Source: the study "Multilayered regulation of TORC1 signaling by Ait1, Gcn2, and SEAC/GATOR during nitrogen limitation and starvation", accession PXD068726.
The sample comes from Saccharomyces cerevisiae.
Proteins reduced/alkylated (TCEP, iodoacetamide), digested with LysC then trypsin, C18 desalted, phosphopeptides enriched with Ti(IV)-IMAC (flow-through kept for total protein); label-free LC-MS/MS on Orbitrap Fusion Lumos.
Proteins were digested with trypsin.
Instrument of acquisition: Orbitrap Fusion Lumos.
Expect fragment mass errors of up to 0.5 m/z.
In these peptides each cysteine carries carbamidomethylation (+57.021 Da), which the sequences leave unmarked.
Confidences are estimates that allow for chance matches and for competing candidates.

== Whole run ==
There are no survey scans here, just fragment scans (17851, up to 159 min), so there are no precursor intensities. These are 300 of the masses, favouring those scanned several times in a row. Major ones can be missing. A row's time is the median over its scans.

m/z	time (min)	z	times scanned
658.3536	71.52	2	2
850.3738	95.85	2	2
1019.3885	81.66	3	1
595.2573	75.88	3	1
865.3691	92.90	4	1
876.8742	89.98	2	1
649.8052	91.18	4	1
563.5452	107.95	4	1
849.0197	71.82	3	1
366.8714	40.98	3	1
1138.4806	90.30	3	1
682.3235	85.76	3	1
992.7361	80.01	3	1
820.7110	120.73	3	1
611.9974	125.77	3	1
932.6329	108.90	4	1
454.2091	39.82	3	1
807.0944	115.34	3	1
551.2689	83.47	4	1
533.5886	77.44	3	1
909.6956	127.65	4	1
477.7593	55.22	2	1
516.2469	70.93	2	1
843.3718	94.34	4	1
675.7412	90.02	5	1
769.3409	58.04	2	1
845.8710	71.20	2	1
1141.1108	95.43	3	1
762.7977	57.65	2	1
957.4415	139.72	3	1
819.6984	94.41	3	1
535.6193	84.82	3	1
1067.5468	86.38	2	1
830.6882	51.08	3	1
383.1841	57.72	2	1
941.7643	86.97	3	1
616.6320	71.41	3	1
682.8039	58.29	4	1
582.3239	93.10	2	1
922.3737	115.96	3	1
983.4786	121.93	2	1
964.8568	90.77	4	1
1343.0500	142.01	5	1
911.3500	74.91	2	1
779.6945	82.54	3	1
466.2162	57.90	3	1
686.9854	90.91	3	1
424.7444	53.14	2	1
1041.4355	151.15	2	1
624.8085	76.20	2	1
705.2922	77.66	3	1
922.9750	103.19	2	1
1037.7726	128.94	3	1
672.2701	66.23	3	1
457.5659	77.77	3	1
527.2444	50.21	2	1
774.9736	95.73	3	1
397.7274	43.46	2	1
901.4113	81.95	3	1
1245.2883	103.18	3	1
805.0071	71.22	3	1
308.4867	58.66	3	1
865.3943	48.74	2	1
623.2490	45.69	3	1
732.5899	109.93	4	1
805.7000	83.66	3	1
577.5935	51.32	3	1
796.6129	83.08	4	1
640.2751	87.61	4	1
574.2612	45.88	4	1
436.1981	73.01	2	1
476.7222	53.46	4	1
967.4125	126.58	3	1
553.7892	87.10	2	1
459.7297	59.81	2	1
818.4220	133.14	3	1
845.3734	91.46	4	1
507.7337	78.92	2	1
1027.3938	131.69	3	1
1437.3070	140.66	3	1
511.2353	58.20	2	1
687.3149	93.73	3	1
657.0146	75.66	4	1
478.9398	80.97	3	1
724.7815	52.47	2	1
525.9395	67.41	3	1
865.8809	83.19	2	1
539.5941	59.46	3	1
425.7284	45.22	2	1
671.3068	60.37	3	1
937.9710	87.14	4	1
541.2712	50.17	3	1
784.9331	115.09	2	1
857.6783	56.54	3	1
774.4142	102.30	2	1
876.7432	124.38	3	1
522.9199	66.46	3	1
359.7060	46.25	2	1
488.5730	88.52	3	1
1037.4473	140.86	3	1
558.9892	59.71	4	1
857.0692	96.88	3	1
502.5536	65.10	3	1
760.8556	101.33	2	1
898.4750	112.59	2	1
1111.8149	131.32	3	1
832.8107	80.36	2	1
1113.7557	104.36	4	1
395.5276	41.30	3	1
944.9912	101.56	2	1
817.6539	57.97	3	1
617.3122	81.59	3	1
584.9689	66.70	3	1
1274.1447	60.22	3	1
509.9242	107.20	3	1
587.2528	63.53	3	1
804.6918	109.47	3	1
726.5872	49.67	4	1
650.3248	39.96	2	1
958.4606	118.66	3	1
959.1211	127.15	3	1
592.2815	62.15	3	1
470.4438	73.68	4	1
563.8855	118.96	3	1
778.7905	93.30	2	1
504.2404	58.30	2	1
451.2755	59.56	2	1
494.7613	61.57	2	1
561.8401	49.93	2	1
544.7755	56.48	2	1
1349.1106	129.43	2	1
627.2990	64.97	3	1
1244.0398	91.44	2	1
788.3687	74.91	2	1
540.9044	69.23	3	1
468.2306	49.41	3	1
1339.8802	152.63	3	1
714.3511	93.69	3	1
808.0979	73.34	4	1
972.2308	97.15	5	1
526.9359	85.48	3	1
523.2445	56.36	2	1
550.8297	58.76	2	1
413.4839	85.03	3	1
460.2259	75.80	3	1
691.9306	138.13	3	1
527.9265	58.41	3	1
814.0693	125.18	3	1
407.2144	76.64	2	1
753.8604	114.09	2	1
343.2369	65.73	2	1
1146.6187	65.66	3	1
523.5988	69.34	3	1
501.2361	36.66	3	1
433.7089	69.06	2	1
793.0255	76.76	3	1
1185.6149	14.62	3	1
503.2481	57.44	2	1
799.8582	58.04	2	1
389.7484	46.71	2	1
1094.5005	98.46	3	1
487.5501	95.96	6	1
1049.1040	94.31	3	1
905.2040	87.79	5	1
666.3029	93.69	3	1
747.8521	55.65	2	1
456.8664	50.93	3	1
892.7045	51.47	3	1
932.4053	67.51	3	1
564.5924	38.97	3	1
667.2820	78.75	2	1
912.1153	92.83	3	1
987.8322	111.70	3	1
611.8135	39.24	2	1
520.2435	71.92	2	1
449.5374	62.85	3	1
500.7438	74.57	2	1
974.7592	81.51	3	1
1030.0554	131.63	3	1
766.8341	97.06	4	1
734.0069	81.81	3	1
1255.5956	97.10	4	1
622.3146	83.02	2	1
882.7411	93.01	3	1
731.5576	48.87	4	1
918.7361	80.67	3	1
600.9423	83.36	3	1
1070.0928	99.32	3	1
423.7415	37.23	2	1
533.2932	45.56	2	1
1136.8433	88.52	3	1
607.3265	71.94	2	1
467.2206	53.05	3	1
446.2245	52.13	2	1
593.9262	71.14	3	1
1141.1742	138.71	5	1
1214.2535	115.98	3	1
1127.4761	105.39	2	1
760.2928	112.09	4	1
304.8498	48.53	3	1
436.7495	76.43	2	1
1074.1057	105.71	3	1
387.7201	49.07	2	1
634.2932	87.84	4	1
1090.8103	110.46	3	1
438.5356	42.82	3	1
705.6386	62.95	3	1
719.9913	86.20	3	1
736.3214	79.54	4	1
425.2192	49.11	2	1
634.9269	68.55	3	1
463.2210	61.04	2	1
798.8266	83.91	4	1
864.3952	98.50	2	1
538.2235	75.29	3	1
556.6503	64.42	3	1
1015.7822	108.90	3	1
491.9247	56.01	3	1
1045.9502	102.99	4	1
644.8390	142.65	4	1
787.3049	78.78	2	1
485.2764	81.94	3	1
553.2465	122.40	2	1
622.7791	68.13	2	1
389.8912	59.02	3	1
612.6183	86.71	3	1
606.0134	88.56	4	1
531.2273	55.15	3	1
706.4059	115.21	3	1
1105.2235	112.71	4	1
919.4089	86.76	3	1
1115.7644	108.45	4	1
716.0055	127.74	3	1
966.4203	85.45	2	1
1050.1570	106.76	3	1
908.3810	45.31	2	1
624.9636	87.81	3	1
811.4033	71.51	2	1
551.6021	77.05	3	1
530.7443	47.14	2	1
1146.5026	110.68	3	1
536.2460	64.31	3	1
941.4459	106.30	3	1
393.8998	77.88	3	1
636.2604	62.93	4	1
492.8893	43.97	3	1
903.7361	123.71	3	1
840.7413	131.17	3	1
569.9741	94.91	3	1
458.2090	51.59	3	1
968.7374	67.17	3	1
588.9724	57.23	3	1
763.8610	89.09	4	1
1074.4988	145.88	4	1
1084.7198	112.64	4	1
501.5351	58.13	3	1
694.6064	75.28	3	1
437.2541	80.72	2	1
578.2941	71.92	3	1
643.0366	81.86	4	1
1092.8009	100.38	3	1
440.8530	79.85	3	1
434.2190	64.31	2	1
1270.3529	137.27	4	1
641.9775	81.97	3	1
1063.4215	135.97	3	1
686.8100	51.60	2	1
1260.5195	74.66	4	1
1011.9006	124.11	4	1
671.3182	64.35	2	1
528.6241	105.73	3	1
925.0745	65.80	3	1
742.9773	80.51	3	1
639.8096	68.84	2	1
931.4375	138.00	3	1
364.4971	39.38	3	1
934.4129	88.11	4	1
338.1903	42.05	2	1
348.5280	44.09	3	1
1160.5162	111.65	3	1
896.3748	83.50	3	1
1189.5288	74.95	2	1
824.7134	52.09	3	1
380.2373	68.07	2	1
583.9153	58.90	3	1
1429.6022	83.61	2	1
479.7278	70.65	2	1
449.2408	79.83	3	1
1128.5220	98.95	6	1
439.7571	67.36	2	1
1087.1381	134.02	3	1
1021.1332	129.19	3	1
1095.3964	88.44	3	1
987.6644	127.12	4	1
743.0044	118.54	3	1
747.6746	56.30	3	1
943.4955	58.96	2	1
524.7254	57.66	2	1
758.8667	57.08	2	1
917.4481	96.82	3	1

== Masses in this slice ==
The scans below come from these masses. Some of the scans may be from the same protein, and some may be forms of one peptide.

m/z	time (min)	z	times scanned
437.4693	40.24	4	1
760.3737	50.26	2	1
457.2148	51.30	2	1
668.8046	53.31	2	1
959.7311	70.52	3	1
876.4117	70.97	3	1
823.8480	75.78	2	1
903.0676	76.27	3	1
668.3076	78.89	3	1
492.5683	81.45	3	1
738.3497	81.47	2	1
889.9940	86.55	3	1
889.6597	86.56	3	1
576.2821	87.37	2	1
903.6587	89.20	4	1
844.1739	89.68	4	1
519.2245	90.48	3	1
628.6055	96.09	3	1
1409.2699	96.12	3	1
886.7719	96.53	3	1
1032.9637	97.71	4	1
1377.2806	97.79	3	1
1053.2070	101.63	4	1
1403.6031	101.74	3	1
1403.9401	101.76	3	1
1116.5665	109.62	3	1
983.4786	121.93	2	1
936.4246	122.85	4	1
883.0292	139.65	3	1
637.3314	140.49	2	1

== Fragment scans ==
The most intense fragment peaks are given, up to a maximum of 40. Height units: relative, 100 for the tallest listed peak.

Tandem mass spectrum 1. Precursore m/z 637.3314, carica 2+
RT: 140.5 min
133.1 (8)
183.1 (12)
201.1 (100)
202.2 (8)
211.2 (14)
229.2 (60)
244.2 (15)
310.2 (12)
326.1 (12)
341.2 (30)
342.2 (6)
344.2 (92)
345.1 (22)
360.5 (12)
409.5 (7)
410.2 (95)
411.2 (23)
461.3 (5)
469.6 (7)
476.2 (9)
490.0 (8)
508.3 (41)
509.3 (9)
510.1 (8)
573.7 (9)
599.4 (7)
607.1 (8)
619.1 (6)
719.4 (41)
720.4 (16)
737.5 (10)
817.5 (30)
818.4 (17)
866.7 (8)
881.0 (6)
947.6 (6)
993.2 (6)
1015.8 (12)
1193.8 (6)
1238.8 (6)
Marked peaks:
201.1 a2
410.2 y4-H3PO4
344.2 b3
229.2 b2
508.3 y4
719.4 y7-H3PO4
817.5 y7
411.2 y3
818.4 y7 13C
720.4 y6
244.2 y2
211.2 b2-H2O
326.1 b3-H2O
360.5 y7-H3PO4 2+ or y6 2+
409.5 y7 2+
947.6 y9-H3PO4
Putative IDs:
* DLDIPLVPS[Phospho]PK | confident, 99%
Protein: Metallothionein expression activator (ACE2, P21192)

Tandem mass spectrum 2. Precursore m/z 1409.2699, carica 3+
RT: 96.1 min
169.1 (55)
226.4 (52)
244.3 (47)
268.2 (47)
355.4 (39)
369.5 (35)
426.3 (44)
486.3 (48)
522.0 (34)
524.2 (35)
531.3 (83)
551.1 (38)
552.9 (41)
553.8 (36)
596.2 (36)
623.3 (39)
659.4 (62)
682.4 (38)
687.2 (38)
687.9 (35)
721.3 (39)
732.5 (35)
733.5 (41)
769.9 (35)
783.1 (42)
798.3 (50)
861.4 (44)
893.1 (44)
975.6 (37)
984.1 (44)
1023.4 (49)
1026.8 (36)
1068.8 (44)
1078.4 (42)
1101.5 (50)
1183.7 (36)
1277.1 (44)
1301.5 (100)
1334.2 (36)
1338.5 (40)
Marked peaks:
1301.5 y12
531.3 y5
244.3 b2
861.4 y8
975.6 y9
1183.7 b11
732.5 y7
Putative IDs:
* ENEPVAEVADENKM[Oxidation]PEDTTDVEQVAS[Phospho]PNDNESNPSEAK picked at isotope +1 | tentative, 55%
* something else | tentative, 45%
Protein: Chitin biosynthesis protein CHS5 (CHS5, Q12114), if the peptide is right

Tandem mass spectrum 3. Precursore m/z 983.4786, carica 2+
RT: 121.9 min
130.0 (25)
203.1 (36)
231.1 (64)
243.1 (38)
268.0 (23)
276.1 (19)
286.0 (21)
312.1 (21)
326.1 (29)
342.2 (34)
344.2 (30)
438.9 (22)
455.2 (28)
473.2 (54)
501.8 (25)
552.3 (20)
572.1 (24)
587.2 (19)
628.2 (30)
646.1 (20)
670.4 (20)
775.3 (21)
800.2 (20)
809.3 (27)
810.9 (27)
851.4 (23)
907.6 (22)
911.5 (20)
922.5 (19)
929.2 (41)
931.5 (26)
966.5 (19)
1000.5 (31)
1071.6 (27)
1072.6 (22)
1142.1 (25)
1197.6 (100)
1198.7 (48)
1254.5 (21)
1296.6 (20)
Marked peaks:
1197.6 y10-H3PO4
231.1 b2
473.2 b4
203.1 a2
344.2 b3
628.2 y5-H2O
326.1 b3-H2O
455.2 b4-H2O
130.0 y1-NH3
572.1 b5
775.3 y6
1296.6 y11-H3PO4
276.1 y2
Putative IDs:
* TEIEVVPLT[Phospho]EEEQIEK | confident, 99%
Protein: 27S pre-rRNA (guanosine(2922)-2'-O)-methyltransferase (SPB1, P25582)

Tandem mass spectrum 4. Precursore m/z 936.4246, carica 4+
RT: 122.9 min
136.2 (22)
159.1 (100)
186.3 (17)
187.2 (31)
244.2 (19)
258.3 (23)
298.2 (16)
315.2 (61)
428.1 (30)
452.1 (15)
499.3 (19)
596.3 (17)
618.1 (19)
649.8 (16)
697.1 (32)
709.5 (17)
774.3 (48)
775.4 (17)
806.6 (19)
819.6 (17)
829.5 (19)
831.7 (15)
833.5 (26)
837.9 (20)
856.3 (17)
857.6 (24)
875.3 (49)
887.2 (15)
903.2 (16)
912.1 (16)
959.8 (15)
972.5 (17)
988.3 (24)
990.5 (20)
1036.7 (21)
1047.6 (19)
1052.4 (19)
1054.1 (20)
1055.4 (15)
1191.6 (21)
Marked peaks:
159.1 a2
875.3 y8
774.3 y7
187.2 b2
258.3 b3
136.2 immonium Y
1191.6 y11
990.5 y9
775.4 y7 13C
596.3 b6-H2O or y11 2+
709.5 b7-H2O or b20-H2O 3+
972.5 y9-H2O
1055.4 y18 2+
Putative IDs:
* SVANELLALGNVAKDHDDNS[Phospho]DYESNDTGVNDELK picked at isotope +1 | tentative, 55%
* SVANELLALGNVAKDHDDNSDYES[Phospho]NDTGVNDELK picked at isotope +1 | doubtful, 20%
* SVANELLALGNVAKDHDDNSDY[Phospho]ESNDTGVNDELK picked at isotope +1 | doubtful, 5%
* something else | doubtful, 20%
Too few site-determining ions to place the modification firmly.
Protein: Putative flavin carrier protein 3 (FLC3, P53121)

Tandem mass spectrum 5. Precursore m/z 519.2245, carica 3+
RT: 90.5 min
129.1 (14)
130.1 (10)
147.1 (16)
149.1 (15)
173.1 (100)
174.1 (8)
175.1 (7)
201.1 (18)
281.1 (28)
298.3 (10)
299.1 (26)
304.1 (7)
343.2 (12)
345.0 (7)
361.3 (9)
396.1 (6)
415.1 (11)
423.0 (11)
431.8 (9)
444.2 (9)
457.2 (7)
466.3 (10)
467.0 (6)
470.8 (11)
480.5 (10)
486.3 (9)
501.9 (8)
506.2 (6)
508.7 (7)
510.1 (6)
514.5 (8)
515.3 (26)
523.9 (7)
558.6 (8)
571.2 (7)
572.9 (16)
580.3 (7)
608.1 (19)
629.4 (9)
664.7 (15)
Marked peaks:
173.1 a2
201.1 b2
572.9 y10-H3PO4 2+
147.1 y1
129.1 y1-H2O
343.2 y3
415.1 y10 3+
298.3 b6-H3PO4 2+
629.4 y11-H3PO4 2+
558.6 b10-H3PO4 2+
523.9 b9 2+
510.1 y4
Putative IDs:
* SLLDS[Phospho]PHDTS[Phospho]PVK | leaning, 80%
* SLLDS[Phospho]PHDT[Phospho]SPVK | doubtful, 10%
* SLLDSPHDT[Phospho]S[Phospho]PVK | doubtful, 10%
Too few site-determining ions to place the modification firmly.
Protein: Metallothionein expression activator (ACE2, P21192)

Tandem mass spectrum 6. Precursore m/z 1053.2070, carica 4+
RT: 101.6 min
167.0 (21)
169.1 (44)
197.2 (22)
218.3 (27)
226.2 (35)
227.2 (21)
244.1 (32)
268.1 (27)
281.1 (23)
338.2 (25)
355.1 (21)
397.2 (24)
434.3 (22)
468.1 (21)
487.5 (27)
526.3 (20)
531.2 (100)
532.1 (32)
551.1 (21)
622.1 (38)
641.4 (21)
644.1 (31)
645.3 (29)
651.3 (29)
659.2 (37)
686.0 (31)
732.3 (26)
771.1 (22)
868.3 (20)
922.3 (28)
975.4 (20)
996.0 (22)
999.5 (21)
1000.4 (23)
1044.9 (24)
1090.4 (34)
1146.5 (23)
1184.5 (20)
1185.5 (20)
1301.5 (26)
Marked peaks:
531.2 y5
1090.4 y10
244.1 b2
532.1 y5 13C
686.0 y13-H3PO4 2+
651.3 y12 2+
645.3 y6
922.3 b9-NH3
218.3 y2
732.3 y7
1301.5 y12
771.1 y15-H3PO4 2+
434.3 y4
355.1 b3-H2O
551.1 b5-H2O
975.4 y9
868.3 b8
Putative IDs:
* ENEPVAEVADENKMPEDTTDVEQVAS[Phospho]PNDNESNPSEAK picked at isotope +1 | leaning, 75%
* ENEPVAEVADENKMPEDTT[Phospho]DVEQVASPNDNESNPSEAK picked at isotope +1 | doubtful, 5%
* ENEPVAEVADENKMPEDT[Phospho]TDVEQVASPNDNESNPSEAK picked at isotope +1 | doubtful, 5%
Too few site-determining ions to place the modification firmly.
Protein: Chitin biosynthesis protein CHS5 (CHS5, Q12114)

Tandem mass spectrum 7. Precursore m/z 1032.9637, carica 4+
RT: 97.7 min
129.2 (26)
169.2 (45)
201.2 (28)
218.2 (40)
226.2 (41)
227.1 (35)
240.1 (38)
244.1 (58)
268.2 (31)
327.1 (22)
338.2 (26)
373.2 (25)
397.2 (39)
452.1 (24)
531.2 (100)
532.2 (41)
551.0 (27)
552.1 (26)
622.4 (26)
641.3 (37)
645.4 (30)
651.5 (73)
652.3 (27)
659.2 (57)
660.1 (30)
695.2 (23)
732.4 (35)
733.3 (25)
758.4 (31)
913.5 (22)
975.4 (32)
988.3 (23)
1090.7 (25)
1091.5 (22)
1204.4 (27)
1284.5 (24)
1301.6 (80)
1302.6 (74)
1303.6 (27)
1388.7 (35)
Marked peaks:
531.2 y5
1301.6 y12
1302.6 y12 13C
651.5 y12 2+
244.1 b2
532.2 y5 13C
218.2 y2
732.4 y7
1388.7 y13
975.4 y9
645.4 y6
201.2 y2-NH3
1204.4 y11
129.2 y1-H2O
622.4 b6-H2O
373.2 b3
1284.5 y12-NH3
452.1 b4-H2O
Putative IDs:
* ENEPVAEVADENKMPEDTTDVEQVASPNDNESNPSEAK | fairly confident, 90%
Protein: Chitin biosynthesis protein CHS5 (CHS5, Q12114)

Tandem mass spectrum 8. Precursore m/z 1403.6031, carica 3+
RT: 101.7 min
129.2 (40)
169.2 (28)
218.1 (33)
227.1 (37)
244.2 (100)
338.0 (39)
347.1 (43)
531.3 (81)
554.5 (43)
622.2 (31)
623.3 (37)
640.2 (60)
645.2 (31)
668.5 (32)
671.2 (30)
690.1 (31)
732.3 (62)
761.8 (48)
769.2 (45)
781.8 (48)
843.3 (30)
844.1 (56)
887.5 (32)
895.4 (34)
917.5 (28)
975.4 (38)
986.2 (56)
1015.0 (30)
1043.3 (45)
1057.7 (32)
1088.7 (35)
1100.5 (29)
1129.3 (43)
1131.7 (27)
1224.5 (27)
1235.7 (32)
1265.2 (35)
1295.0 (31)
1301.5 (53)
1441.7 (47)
Against scan 7, this peptide measures about 79.96 Da heavier. Shared peaks include scan 7's b2, y2, y5, y6, y7, y9 and y12.
Marked peaks:
244.2 b2
531.3 y5
732.3 y7
640.2 b6
1301.5 y12
1441.7 y14-H3PO4
769.2 b7
347.1 y3
975.4 y9
218.1 y2
645.2 y6
622.2 b6-H2O
Putative IDs:
* ENEPVAEVADENKMPEDTTDVEQVAS[Phospho]PNDNESNPSEAK | fairly confident, 85%
* something else | doubtful, 15%
Protein: Chitin biosynthesis protein CHS5 (CHS5, Q12114)

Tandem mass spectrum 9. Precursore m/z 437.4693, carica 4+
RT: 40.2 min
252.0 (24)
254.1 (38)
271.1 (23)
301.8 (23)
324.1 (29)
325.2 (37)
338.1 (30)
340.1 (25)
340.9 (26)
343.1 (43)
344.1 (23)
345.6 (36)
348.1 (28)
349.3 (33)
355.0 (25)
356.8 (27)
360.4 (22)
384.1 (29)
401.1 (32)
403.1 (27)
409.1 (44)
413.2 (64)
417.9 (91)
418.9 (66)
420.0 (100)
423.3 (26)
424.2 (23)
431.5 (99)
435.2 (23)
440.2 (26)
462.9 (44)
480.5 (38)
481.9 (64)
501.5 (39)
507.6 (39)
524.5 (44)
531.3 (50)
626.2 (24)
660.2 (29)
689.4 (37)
Marked peaks:
413.2 precursor-H3PO4 4+
531.3 y4
480.5 y9 2+ or b8 2+
423.3 b7 2+
340.1 a3
271.1 b2
301.8 y5 2+ or y8 3+
Putative IDs:
* NRPRPS[Phospho]GNEGAIRDK | confident, 99%
Protein: Suppressor protein STM1 (STM1, P39015)

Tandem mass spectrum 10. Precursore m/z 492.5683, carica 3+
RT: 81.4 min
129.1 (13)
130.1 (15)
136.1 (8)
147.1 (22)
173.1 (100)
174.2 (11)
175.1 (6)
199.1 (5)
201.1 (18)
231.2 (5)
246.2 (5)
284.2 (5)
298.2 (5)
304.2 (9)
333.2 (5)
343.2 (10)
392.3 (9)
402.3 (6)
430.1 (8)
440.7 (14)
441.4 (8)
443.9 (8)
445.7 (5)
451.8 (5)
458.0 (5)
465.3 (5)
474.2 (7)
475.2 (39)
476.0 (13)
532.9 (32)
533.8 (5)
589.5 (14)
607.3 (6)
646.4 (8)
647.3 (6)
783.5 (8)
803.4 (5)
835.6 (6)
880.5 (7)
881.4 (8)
Marked peaks:
173.1 a2
532.9 y10-H3PO4 2+
147.1 y1
201.1 b2
130.1 y1-NH3
589.5 y11-H3PO4 2+
440.7 y8 2+
129.1 y1-H2O
343.2 y3
392.3 y7 2+
430.1 y4
783.5 y7
646.4 y6
880.5 y8
246.2 y2
298.2 b6-H3PO4 2+
Putative IDs:
* SLLDS[Phospho]PHDTSPVK | confident, 99%
Protein: Metallothionein expression activator (ACE2, P21192)

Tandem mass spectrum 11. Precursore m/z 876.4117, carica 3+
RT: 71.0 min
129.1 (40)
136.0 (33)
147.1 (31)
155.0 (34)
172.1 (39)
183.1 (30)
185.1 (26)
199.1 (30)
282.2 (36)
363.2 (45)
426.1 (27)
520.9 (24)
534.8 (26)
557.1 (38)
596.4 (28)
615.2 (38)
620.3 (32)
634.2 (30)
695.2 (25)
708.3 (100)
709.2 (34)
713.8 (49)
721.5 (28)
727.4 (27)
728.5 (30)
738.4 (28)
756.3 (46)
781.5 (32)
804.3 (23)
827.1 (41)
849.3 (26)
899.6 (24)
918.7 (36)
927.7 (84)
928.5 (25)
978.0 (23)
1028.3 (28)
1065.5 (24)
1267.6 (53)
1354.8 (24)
Marked peaks:
708.3 y6
927.7 y17 2+
1267.6 y11
756.3 b7-H2O
363.2 y3
129.1 y1-H2O
172.1 a2
709.2 y6 13C
147.1 y1
728.5 y13 2+
183.1 b2-NH3
634.2 y11 2+
1028.3 y19 2+
426.1 b4-NH3
1354.8 y12
1065.5 y9
804.3 y22-H2O 3+
978.0 y18 2+
Putative IDs:
* QAQDETTPTTVTSSDDNKPTFSEK | fairly confident, 90%
Protein: Putative flavin carrier protein 3 (FLC3, P53121)

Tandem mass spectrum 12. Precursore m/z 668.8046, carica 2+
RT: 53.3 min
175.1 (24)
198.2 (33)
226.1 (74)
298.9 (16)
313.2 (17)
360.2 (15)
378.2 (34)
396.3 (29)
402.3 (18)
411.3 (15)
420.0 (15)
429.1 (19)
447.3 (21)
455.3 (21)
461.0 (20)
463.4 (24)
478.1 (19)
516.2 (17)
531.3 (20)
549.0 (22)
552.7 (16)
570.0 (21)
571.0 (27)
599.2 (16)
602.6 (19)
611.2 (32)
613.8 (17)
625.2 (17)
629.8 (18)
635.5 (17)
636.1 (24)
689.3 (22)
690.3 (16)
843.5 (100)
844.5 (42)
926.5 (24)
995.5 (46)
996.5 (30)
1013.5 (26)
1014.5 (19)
Marked peaks:
843.5 y7
226.1 b2
844.5 y7 13C
198.2 a2
396.3 b4-H3PO4
1013.5 y9-H3PO4
926.5 y8-H3PO4
175.1 y1
531.3 y4
1014.5 y9-H3PO4 13C
402.3 y3
313.2 b3
Putative IDs:
* PQST[Phospho]PSQEVQR | fairly confident, 95%
Protein: Putative oligopeptide transporter YGL114W (YGL114W, P53134)

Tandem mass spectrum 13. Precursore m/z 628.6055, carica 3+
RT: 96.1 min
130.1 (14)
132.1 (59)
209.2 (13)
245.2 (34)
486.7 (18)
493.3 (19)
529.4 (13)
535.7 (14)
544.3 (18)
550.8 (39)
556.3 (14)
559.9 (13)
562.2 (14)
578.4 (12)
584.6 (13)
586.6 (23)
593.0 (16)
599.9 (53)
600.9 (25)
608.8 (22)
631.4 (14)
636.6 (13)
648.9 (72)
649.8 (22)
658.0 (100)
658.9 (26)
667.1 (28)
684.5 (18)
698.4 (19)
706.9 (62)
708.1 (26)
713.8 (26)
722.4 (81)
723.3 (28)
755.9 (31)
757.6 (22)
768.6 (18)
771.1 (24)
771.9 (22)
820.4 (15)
Marked peaks:
648.9 b10 2+
706.9 b12-H3PO4 2+
132.1 y1
599.9 b10-H3PO4 2+
245.2 y2
755.9 b12 2+
698.4 b11 2+ or y6-H2O
493.3 b4
820.4 b13 2+
562.2 b5-H3PO4
556.3 b8 2+
535.7 b9-H3PO4 2+
209.2 b2
529.4 y9 2+
584.6 b9 2+
Putative IDs:
* AHRQS[Phospho]S[Phospho]HFGQVDEII | confident, 99%
Protein: Urea active transporter (DUR3, P33413)

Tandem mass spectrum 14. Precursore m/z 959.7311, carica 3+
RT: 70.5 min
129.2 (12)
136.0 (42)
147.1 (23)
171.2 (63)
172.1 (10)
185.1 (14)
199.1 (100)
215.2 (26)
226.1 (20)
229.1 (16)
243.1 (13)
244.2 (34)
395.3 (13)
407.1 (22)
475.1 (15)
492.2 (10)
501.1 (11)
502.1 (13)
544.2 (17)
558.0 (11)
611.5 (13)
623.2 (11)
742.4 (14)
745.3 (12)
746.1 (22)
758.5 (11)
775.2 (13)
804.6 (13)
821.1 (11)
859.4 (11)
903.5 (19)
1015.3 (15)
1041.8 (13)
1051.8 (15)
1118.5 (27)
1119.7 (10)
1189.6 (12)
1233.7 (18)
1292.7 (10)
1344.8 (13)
Marked peaks:
199.1 b2
171.2 a2
136.0 immonium Y
244.2 y2
1118.5 y10
147.1 y1
407.1 y3
226.1 y2-H2O
903.5 y8
1233.7 y11
544.2 y4
129.2 y1-H2O
745.3 y6
1119.7 y10 13C
Putative IDs:
* VVIES[Phospho]NNSDDESM[Oxidation]QDTNGTSNHYPK | doubtful, 30%
* VVIESNNSDDES[Phospho]M[Oxidation]QDTNGTSNHYPK | doubtful, 30%
* VVIESNNS[Phospho]DDESM[Oxidation]QDTNGTSNHYPK | doubtful, 25%
* something else | doubtful, 15%
Too few site-determining ions to place the modification firmly.
Protein: Tyrosine-protein phosphatase CDC14 (CDC14, Q00684)

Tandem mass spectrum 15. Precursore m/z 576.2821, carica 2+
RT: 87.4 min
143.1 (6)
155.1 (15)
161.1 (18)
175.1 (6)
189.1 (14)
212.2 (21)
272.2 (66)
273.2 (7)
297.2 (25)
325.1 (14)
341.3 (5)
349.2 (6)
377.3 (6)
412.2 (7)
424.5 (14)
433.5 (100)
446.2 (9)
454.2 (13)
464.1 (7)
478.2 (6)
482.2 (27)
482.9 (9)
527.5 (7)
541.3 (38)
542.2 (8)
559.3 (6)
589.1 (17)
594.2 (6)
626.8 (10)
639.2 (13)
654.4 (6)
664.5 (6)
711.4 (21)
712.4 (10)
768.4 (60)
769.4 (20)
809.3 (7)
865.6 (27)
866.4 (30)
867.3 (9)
Marked peaks:
433.5 y9-H3PO4 2+ or y8 2+
272.2 y2
768.4 y8-H3PO4
541.3 y5-H3PO4
866.4 y8
482.2 y9 2+
865.6 y9-H3PO4
711.4 y7-H3PO4
769.4 y8-H3PO4 13C
161.1 a2
189.1 b2
325.1 b4-H2O
454.2 y4-H3PO4
639.2 y5
712.4 y7-H3PO4 13C
867.3 y8 13C
542.2 y5-H3PO4 13C
809.3 y7
654.4 y6-H3PO4
175.1 y1
341.3 y3-H3PO4
Putative IDs:
* TSPGGLSIS[Phospho]PR | confident, 98%
Protein: Metallothionein expression activator (ACE2, P21192)

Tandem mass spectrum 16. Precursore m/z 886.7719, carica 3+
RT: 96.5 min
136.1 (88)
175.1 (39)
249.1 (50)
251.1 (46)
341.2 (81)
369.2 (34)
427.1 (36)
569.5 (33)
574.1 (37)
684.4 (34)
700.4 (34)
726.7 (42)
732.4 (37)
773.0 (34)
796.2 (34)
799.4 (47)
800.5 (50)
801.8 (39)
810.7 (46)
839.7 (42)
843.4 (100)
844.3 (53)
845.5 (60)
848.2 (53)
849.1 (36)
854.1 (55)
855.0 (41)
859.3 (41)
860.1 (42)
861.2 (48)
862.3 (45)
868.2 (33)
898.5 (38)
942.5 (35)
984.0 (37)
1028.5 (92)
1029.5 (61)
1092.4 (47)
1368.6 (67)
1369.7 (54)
Marked peaks:
1028.5 b8
1368.6 b11
1029.5 b8 13C
854.1 precursor-H3PO4 3+
1369.7 b11 13C
859.3 b14 2+
175.1 y1
574.1 y5
942.5 y9-H3PO4
Putative IDs:
* LREWQNSNPQDLHVVTS[Phospho]QISAR | leaning, 65%
* LREWQNSNPQDLHVVT[Phospho]SQISAR | doubtful, 15%
* LREWQNSNPQDLHVVTSQIS[Phospho]AR | doubtful, 5%
* something else | doubtful, 15%
Too few site-determining ions to place the modification firmly.
Protein: Urea active transporter (DUR3, P33413)

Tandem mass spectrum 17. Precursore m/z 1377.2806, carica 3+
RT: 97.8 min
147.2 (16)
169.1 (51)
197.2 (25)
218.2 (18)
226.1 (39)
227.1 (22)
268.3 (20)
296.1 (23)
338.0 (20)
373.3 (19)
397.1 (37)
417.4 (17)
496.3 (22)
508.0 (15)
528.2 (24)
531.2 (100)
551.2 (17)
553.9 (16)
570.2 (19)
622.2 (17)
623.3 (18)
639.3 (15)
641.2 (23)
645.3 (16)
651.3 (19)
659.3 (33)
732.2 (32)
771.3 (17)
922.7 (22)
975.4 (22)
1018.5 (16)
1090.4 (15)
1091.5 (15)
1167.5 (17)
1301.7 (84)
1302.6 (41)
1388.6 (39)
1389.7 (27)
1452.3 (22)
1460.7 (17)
Marked peaks:
531.2 y5
1301.7 y12
1302.6 y12 13C
226.1 b2-H2O
1388.6 y13
732.2 y7
1389.7 y13 13C
975.4 y9
651.3 y12 2+
373.3 b3
218.2 y2
623.3 b6-NH3
417.4 y4-NH3
622.2 b6-H2O
551.2 b5-H2O
645.3 y6
147.2 y1
1090.4 y10
Putative IDs:
* ENEPVAEVADENKMPEDTTDVEQVASPNDNESNPSEAK picked at isotope +1 | tentative, 55%
* ENEPVAEVADENKMPEDTTDVEQVASPN[Deamidated]DNESNPSEAK | doubtful, 10%
* ENEPVAEVADENKMPEDTTDVEQ[Deamidated]VASPNDNESNPSEAK | doubtful, 10%
* ENEPVAEVADEN[Deamidated]KMPEDTTDVEQVASPNDNESNPSEAK | doubtful, 5%
* something else | doubtful, 20%
Protein: Chitin biosynthesis protein CHS5 (CHS5, Q12114), if the peptide is right

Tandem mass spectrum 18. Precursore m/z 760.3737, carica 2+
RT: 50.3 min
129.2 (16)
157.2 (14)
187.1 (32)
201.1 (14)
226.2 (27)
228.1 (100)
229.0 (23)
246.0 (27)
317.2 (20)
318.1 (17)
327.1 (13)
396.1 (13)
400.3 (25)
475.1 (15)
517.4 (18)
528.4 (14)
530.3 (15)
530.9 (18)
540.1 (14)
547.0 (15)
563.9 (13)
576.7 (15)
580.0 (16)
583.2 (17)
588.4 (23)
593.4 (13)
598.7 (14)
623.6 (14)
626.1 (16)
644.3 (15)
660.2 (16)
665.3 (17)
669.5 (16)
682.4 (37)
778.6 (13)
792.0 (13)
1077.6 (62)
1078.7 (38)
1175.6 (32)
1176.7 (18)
Marked peaks:
228.1 b3-H2O
1077.6 y10-H3PO4
682.4 y6
1175.6 y10
246.0 b3
400.3 y3
588.4 y10 2+
317.2 a4
530.9 y9-H2O 2+
665.3 y6-NH3
129.2 y1-H2O
157.2 b2-H2O
528.4 y4
540.1 y9 2+
327.1 b4-H2O
Putative IDs:
* SSAVPQTS[Phospho]PGQPRK | fairly confident, 85%
* something else | doubtful, 15%
Protein: Tyrosine-protein phosphatase CDC14 (CDC14, Q00684)

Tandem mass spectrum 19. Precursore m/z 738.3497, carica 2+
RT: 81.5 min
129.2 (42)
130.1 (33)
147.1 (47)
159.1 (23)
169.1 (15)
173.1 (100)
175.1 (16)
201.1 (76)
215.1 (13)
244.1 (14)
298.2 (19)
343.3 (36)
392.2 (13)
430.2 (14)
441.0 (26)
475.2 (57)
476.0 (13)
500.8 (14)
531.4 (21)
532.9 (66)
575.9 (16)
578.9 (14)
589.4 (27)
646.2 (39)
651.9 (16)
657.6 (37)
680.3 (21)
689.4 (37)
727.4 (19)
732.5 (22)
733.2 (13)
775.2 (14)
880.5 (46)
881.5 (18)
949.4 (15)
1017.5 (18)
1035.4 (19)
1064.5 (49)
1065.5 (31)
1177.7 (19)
Same neutral mass as scan 10, at another charge and at about the same time. Recurring here: scan 10's b2, y1, y3, y4, y7 2+, y8 and y8 2+.
Marked peaks:
173.1 a2
201.1 b2
532.9 y10-H3PO4 2+
475.2 y9-H3PO4 2+ or b9-H3PO4 2+
1064.5 y10-H3PO4
147.1 y1
880.5 y8
129.2 y1-H2O
646.2 y12-H3PO4 2+ or y6
689.4 precursor-H3PO4 2+
343.3 y3
1065.5 y10-H3PO4 13C
589.4 y11-H3PO4 2+
441.0 y8 2+
732.5 b7-H3PO4
531.4 y5
1035.4 b10-H3PO4
1177.7 y11-H3PO4
881.5 y8 13C
949.4 y9-H3PO4
430.2 y4
392.2 y7 2+
Putative IDs:
* SLLDS[Phospho]PHDTSPVK | confident, 99%
Protein: Metallothionein expression activator (ACE2, P21192)

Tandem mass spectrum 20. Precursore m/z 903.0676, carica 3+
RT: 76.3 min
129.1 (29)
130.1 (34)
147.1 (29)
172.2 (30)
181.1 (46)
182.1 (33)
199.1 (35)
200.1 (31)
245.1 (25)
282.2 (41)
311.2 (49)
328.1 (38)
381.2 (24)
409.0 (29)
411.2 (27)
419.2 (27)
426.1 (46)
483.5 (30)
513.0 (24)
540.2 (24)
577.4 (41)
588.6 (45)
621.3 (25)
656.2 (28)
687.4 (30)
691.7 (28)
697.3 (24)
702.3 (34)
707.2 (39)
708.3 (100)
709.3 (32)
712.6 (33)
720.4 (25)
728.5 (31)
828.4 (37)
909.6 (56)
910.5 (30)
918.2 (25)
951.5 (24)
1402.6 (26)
Compared with scan 11, the neutral mass is about 79.97 Da heavier. The peaks in common include that scan's y1, y6 and y13 2+.
Marked peaks:
708.3 y6
426.1 b4-NH3
328.1 b3
828.4 y15 2+
709.3 y6 13C
728.5 y13 2+
172.2 a2
147.1 y1
129.1 y1-H2O
656.2 b6-NH3
513.0 y14-H2O 3+
951.5 b18-H3PO4 2+ or b8
Putative IDs:
* QAQDETT[Phospho]PTTVTSSDDNKPTFSEK | tentative, 55%
* QAQDETTPT[Phospho]TVTSSDDNKPTFSEK | doubtful, 15%
* QAQDETTPTT[Phospho]VTSSDDNKPTFSEK | doubtful, 5%
* something else | doubtful, 25%
Too few site-determining ions to place the modification firmly.
Protein: Putative flavin carrier protein 3 (FLC3, P53121), if the peptide is right

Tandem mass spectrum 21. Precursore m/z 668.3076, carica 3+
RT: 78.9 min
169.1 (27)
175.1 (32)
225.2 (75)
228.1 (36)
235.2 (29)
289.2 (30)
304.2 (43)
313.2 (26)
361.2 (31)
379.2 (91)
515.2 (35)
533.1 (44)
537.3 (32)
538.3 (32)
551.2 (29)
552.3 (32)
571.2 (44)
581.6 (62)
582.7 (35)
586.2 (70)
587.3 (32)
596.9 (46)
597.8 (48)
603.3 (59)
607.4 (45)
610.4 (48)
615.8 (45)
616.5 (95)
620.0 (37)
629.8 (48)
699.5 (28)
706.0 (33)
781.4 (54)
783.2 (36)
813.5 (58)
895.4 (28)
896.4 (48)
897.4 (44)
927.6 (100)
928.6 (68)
Marked peaks:
927.6 y8
379.2 b4-H3PO4
225.2 b2
586.2 y5
928.6 y8 13C
581.6 y10 2+
813.5 y7
610.4 b16 3+
533.1 y9 2+
515.2 y4
587.3 y5 13C
175.1 y1
289.2 y2
699.5 y6
Putative IDs:
* HSAT[Phospho]PTS[Phospho]PHNNIALINR | leaning, 80%
* HS[Phospho]ATPTS[Phospho]PHNNIALINR | doubtful, 10%
* HSATPT[Phospho]S[Phospho]PHNNIALINR | doubtful, 5%
Too few site-determining ions to place the modification firmly.
Protein: Target of rapamycin complex 2 subunit AVO2 (AVO2, Q04749)

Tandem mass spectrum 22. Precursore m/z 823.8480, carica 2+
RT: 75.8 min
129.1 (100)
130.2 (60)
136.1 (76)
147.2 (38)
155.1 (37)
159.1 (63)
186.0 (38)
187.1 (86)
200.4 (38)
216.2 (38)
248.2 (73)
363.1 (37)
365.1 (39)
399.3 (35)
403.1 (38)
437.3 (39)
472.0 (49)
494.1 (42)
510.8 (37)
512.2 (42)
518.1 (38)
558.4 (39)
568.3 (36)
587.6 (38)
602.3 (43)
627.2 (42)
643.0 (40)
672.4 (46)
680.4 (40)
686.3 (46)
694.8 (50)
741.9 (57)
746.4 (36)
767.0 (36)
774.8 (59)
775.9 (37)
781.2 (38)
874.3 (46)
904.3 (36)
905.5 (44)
Marked peaks:
129.1 y1-H2O
136.1 immonium Y
248.2 y2
774.8 precursor-H3PO4 2+
512.2 y4
200.4 b2
147.2 y1
904.3 y7
Putative IDs:
* KAS[Phospho]DNFNDYYTTK | fairly confident, 95%
Protein: Protein DSE1 (DSE1, P40077)

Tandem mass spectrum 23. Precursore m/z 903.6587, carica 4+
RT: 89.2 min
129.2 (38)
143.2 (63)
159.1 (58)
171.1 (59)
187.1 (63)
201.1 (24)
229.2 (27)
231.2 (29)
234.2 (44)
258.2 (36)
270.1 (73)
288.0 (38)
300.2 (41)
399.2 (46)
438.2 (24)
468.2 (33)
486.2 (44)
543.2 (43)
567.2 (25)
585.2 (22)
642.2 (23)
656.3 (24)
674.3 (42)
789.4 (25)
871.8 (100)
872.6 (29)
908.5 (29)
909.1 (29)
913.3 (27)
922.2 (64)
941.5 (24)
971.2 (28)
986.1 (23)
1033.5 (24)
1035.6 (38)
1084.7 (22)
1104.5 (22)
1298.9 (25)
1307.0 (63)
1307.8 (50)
Marked peaks:
922.2 y17-H3PO4 2+ or y16 2+
187.1 b2
1307.0 y23 2+
159.1 a2
399.2 b4-H2O
486.2 b5-H2O
234.2 y2
674.3 b7 or y6
288.0 b3
129.2 y1-H2O
909.1 b26-H3PO4 3+
971.2 y17 2+
913.3 y16-H2O 2+
789.4 y7
656.3 b7-H2O
1033.5 y9
986.1 y18-H3PO4 2+
1084.7 y19 2+
585.2 b6-H2O
1104.5 y10
Putative IDs:
* DATESVAVEPSNEDVKPEEKGS[Phospho]EAEDDINNVSK | leaning, 75%
* DATES[Phospho]VAVEPSNEDVKPEEKGSEAEDDINNVSK | doubtful, 10%
* something else | doubtful, 15%
Too few site-determining ions to place the modification firmly.
Protein: Chitin biosynthesis protein CHS5 (CHS5, Q12114), if the peptide is right

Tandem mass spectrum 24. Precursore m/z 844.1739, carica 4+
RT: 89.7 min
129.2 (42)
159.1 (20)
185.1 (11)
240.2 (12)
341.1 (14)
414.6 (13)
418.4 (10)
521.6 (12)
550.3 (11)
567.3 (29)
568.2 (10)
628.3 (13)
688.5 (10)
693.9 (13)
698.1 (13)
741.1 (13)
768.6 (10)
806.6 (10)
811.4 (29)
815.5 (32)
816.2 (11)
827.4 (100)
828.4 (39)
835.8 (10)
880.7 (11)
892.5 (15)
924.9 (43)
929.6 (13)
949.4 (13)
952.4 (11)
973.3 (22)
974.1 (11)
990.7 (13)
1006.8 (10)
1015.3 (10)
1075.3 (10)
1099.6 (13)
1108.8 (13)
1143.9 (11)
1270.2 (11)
Marked peaks:
827.4 y7
924.9 y24 3+
129.2 b2 2+
828.4 y7 13C
567.3 y5
341.1 b3-NH3
949.4 b8-NH3
741.1 y13 2+
1099.6 y10
240.2 b2-NH3
550.3 y5-NH3 or y10 2+
568.2 y5 13C
Putative IDs:
* QQTFPHNLTNLSRENLS[Phospho]TLGSKPYPGHTR | doubtful, 35%
* QQTFPHNLTNLSRENLST[Phospho]LGSKPYPGHTR | doubtful, 25%
* QQTFPHNLTNLS[Phospho]RENLSTLGSKPYPGHTR | doubtful, 15%
* QQTFPHNLT[Phospho]NLSRENLSTLGSKPYPGHTR | doubtful, 10%
* something else | doubtful, 15%
Too few site-determining ions to place the modification firmly.
Protein: Putative flavin carrier protein 3 (FLC3, P53121)

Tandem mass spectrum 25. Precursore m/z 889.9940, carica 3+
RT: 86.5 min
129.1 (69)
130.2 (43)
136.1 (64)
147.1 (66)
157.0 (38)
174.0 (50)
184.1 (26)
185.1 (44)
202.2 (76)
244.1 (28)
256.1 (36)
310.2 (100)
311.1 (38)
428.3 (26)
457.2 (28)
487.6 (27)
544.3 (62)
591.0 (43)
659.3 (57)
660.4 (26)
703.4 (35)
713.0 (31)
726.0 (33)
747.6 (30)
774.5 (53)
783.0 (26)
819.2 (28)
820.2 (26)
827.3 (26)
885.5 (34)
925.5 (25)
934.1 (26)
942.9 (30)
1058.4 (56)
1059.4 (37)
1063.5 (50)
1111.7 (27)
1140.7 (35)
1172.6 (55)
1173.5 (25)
Marked peaks:
310.2 y2
202.2 b2
129.1 y1-H2O
147.1 y1
136.1 immonium Y
544.3 y4
659.3 y5
1058.4 y9
1172.6 y10
774.5 y6
174.0 a2
185.1 b2-NH3
1059.4 y9 13C
256.1 b3-NH3
457.2 y3
819.2 y23-H3PO4 3+ or y14-NH3 2+
1111.7 y19 2+
184.1 b2-H2O
660.4 y5 13C
827.3 y14 2+
1173.5 y10 13C
Putative IDs:
* NSAGDS[Phospho]GDDDDDNHNGNLDDSFYK picked at isotope +1 | tentative, 60%
* NSAGDS[Phospho]GDDDDDNHN[Deamidated]GNLDDSFYK | doubtful, 25%
* something else | doubtful, 15%
Deamidation and a 13C precursor both add about 1 Da.
Protein: Mitochondrial distribution and morphology protein 36 (MDM36, Q06820)

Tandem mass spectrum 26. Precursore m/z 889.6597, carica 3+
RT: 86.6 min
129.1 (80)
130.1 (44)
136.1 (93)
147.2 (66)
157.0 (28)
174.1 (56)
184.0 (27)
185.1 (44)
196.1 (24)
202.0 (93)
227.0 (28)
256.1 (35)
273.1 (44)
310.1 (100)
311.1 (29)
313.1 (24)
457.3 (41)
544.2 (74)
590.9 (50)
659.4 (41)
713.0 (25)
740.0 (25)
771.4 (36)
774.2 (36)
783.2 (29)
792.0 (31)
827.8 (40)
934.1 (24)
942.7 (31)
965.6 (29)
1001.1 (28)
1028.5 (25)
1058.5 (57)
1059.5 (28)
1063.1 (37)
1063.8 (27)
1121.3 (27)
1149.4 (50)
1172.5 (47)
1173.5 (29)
Marked peaks:
310.1 y2
136.1 immonium Y
202.0 b2
129.1 y1-H2O
544.2 y4
147.2 y1
1058.5 y9
174.1 a2
1172.5 y10
273.1 b3
457.3 y3
659.4 y5
774.2 y6
942.7 y16 2+
1173.5 y10 13C
1059.5 y9 13C
184.0 b2-H2O
1028.5 y18 2+
313.1 b4-NH3
Putative IDs:
* NSAGDS[Phospho]GDDDDDNHNGNLDDSFYK | confident, 99%
Protein: Mitochondrial distribution and morphology protein 36 (MDM36, Q06820)

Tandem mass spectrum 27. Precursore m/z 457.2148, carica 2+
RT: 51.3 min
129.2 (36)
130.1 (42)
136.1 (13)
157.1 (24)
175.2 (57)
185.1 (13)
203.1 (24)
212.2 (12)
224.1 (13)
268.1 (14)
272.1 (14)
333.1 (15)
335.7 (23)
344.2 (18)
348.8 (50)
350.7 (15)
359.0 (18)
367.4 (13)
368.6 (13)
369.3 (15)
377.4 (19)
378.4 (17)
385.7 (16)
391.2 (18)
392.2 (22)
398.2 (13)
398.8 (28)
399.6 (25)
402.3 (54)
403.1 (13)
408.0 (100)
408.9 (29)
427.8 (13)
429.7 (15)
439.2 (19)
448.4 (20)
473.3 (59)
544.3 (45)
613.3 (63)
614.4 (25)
Marked peaks:
408.0 precursor-H3PO4 2+
613.3 y7-H3PO4
473.3 y5
175.2 y1 or a2
402.3 y4
544.3 y6
614.4 y7-H3PO4 13C
203.1 b2
448.4 precursor-H2O 2+
272.1 b3-H3PO4
185.1 b2-H2O
Putative IDs:
* TTS[Phospho]AAGGIR | leaning, 65%
* T[Phospho]TSAAGGIR | doubtful, 15%
* TT[Phospho]SAAGGIR | doubtful, 5%
Too few site-determining ions to place the modification firmly.
Protein: Tyrosine-protein phosphatase CDC14 (CDC14, Q00684)

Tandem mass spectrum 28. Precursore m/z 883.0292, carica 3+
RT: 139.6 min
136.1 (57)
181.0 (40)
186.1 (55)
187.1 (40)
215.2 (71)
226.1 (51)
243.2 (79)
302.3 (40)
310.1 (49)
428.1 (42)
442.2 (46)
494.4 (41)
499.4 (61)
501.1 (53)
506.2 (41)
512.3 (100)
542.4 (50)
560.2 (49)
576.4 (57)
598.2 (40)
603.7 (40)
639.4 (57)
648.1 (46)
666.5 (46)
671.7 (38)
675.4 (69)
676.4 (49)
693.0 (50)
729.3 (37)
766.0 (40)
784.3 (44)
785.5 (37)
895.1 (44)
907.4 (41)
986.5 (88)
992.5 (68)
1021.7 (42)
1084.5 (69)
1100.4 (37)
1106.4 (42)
Marked peaks:
512.3 y4
986.5 b18 2+ or b10-H3PO4
1084.5 b10
675.4 y5
499.4 b5-H3PO4
136.1 immonium Y
310.1 y2
Putative IDs:
* DKDS[Phospho]AADADDLESELNAMYSDYK picked at isotope +1 | tentative, 50%
* something else | tentative, 50%
Protein: 27S pre-rRNA (guanosine(2922)-2'-O)-methyltransferase (SPB1, P25582), if the peptide is right

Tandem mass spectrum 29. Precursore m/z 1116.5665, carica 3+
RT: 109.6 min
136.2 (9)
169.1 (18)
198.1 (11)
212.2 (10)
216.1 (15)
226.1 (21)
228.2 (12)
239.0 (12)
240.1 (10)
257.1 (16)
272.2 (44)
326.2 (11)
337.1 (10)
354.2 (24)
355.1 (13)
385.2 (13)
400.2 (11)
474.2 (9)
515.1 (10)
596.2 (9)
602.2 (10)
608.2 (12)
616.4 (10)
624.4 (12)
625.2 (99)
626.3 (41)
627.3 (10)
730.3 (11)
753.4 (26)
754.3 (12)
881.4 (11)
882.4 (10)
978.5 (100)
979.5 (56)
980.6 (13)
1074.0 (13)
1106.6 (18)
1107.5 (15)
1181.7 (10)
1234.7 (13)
Marked peaks:
978.5 y8
625.2 y5
979.5 y8 13C
272.2 y2
626.3 y5 13C
753.4 y6
1106.6 y9
1107.5 y9 13C
216.1 b2
1234.7 y10
754.3 y6 13C
400.2 y3
198.1 b2-H2O
326.2 b3-H2O
881.4 y7
Putative IDs:
* NTQPVASFNPSLPTFQQQQQQPQQPQQPR | fairly confident, 90%
Protein: Protein PSP1 (PSP1, P50896)

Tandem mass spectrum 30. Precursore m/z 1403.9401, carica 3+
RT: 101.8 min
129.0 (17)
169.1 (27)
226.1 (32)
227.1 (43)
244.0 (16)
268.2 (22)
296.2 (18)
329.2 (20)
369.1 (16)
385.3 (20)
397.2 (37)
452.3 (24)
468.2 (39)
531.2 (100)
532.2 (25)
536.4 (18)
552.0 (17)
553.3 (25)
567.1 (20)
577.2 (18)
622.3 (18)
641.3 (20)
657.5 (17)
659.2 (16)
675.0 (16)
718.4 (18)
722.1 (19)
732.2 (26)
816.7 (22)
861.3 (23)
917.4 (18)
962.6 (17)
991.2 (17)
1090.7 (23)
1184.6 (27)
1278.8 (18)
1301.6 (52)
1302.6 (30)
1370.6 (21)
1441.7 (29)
Marked peaks:
531.2 y5
1301.6 y12
226.1 b2-H2O
1302.6 y12 13C
1441.7 y14-H3PO4
732.2 y7
532.2 y5 13C
452.3 b4-H2O
861.3 y8
1370.6 y13-H3PO4
385.3 b7 2+
329.2 y3-H2O
622.3 b6-H2O
1278.8 y23 2+
129.0 y1-H2O
244.0 b2
Putative IDs:
* ENEPVAEVADENKMPEDTTDVEQVAS[Phospho]PNDNESNPSEAK picked at isotope +1 | tentative, 55%
* something else | tentative, 45%
Protein: Chitin biosynthesis protein CHS5 (CHS5, Q12114), if the peptide is right

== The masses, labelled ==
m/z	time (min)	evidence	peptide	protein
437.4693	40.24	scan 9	NRPRPS[Phospho]GNEGAIRDK	STM1
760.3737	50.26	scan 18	SSAVPQTS[Phospho]PGQPRK	CDC14
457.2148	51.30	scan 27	TTS[Phospho]AAGGIR (site uncertain)	CDC14
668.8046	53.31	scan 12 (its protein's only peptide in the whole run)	PQST[Phospho]PSQEVQR	YGL114W (rests on one peptide)
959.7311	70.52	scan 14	VVIES[Phospho]NNSDDESM[Oxidation]QDTNGTSNHYPK (site uncertain)	CDC14
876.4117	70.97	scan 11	QAQDETTPTTVTSSDDNKPTFSEK	FLC3
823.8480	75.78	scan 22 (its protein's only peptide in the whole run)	KAS[Phospho]DNFNDYYTTK	DSE1 (rests on one peptide)
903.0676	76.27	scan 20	QAQDETT[Phospho]PTTVTSSDDNKPTFSEK (uncertain)	FLC3, if the peptide is right
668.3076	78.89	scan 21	HSAT[Phospho]PTS[Phospho]PHNNIALINR (site uncertain)	AVO2
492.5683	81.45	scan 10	SLLDS[Phospho]PHDTSPVK	ACE2
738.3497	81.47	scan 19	SLLDS[Phospho]PHDTSPVK	ACE2
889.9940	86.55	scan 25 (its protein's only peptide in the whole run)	NSAGDS[Phospho]GDDDDDNHNGNLDDSFYK picked at isotope +1 (uncertain)	MDM36 (rests on one peptide)
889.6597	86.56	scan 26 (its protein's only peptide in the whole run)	NSAGDS[Phospho]GDDDDDNHNGNLDDSFYK	MDM36 (rests on one peptide)
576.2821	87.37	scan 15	TSPGGLSIS[Phospho]PR	ACE2
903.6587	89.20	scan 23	DATESVAVEPSNEDVKPEEKGS[Phospho]EAEDDINNVSK (uncertain)	CHS5, if the peptide is right
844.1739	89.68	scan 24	QQTFPHNLTNLSRENLS[Phospho]TLGSKPYPGHTR (site uncertain)	FLC3
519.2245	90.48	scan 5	SLLDS[Phospho]PHDTS[Phospho]PVK (site uncertain)	ACE2
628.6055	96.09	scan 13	AHRQS[Phospho]S[Phospho]HFGQVDEII	DUR3
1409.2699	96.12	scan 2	ENEPVAEVADENKM[Oxidation]PEDTTDVEQVAS[Phospho]PNDNESNPSEAK picked at isotope +1 (uncertain)	CHS5, if the peptide is right
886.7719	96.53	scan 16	LREWQNSNPQDLHVVTS[Phospho]QISAR (site uncertain)	DUR3
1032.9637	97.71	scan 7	ENEPVAEVADENKMPEDTTDVEQVASPNDNESNPSEAK	CHS5
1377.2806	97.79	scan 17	ENEPVAEVADENKMPEDTTDVEQVASPNDNESNPSEAK picked at isotope +1 (uncertain)	CHS5, if the peptide is right
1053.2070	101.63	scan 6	ENEPVAEVADENKMPEDTTDVEQVAS[Phospho]PNDNESNPSEAK picked at isotope +1 (site uncertain)	CHS5
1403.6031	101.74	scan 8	ENEPVAEVADENKMPEDTTDVEQVAS[Phospho]PNDNESNPSEAK	CHS5
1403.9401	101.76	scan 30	ENEPVAEVADENKMPEDTTDVEQVAS[Phospho]PNDNESNPSEAK picked at isotope +1 (uncertain)	CHS5, if the peptide is right
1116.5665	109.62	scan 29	NTQPVASFNPSLPTFQQQQQQPQQPQQPR	PSP1
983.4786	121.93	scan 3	TEIEVVPLT[Phospho]EEEQIEK	SPB1
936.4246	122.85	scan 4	SVANELLALGNVAKDHDDNS[Phospho]DYESNDTGVNDELK picked at isotope +1 (site uncertain)	FLC3
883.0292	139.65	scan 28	DKDS[Phospho]AADADDLESELNAMYSDYK picked at isotope +1 (only a guess)	SPB1, if the peptide is right
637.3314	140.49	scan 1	DLDIPLVPS[Phospho]PK	ACE2

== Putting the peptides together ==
- Scans 1, 5, 10, 15 and 19: 3 peptides of Metallothionein expression activator (ACE2, P21192). These scans cover residues 72-82, 384-394 and 705-717 of its 770 residues.
- Scans 4, 11 and 24: 3 peptides of Putative flavin carrier protein 3 (FLC3, P53121). These scans cover residues 616-673 and 698-726 of its 802 residues. Scan 20 may belong here too.
- Scans 13 and 16: 2 peptides of Urea active transporter (DUR3, P33413). These scans cover residues 699-735 of its 735 residues.
- Scans 14, 18 and 27: 3 peptides of Tyrosine-protein phosphatase CDC14 (CDC14, Q00684). These scans cover residues 422-435, 460-484 and 535-543 of its 551 residues.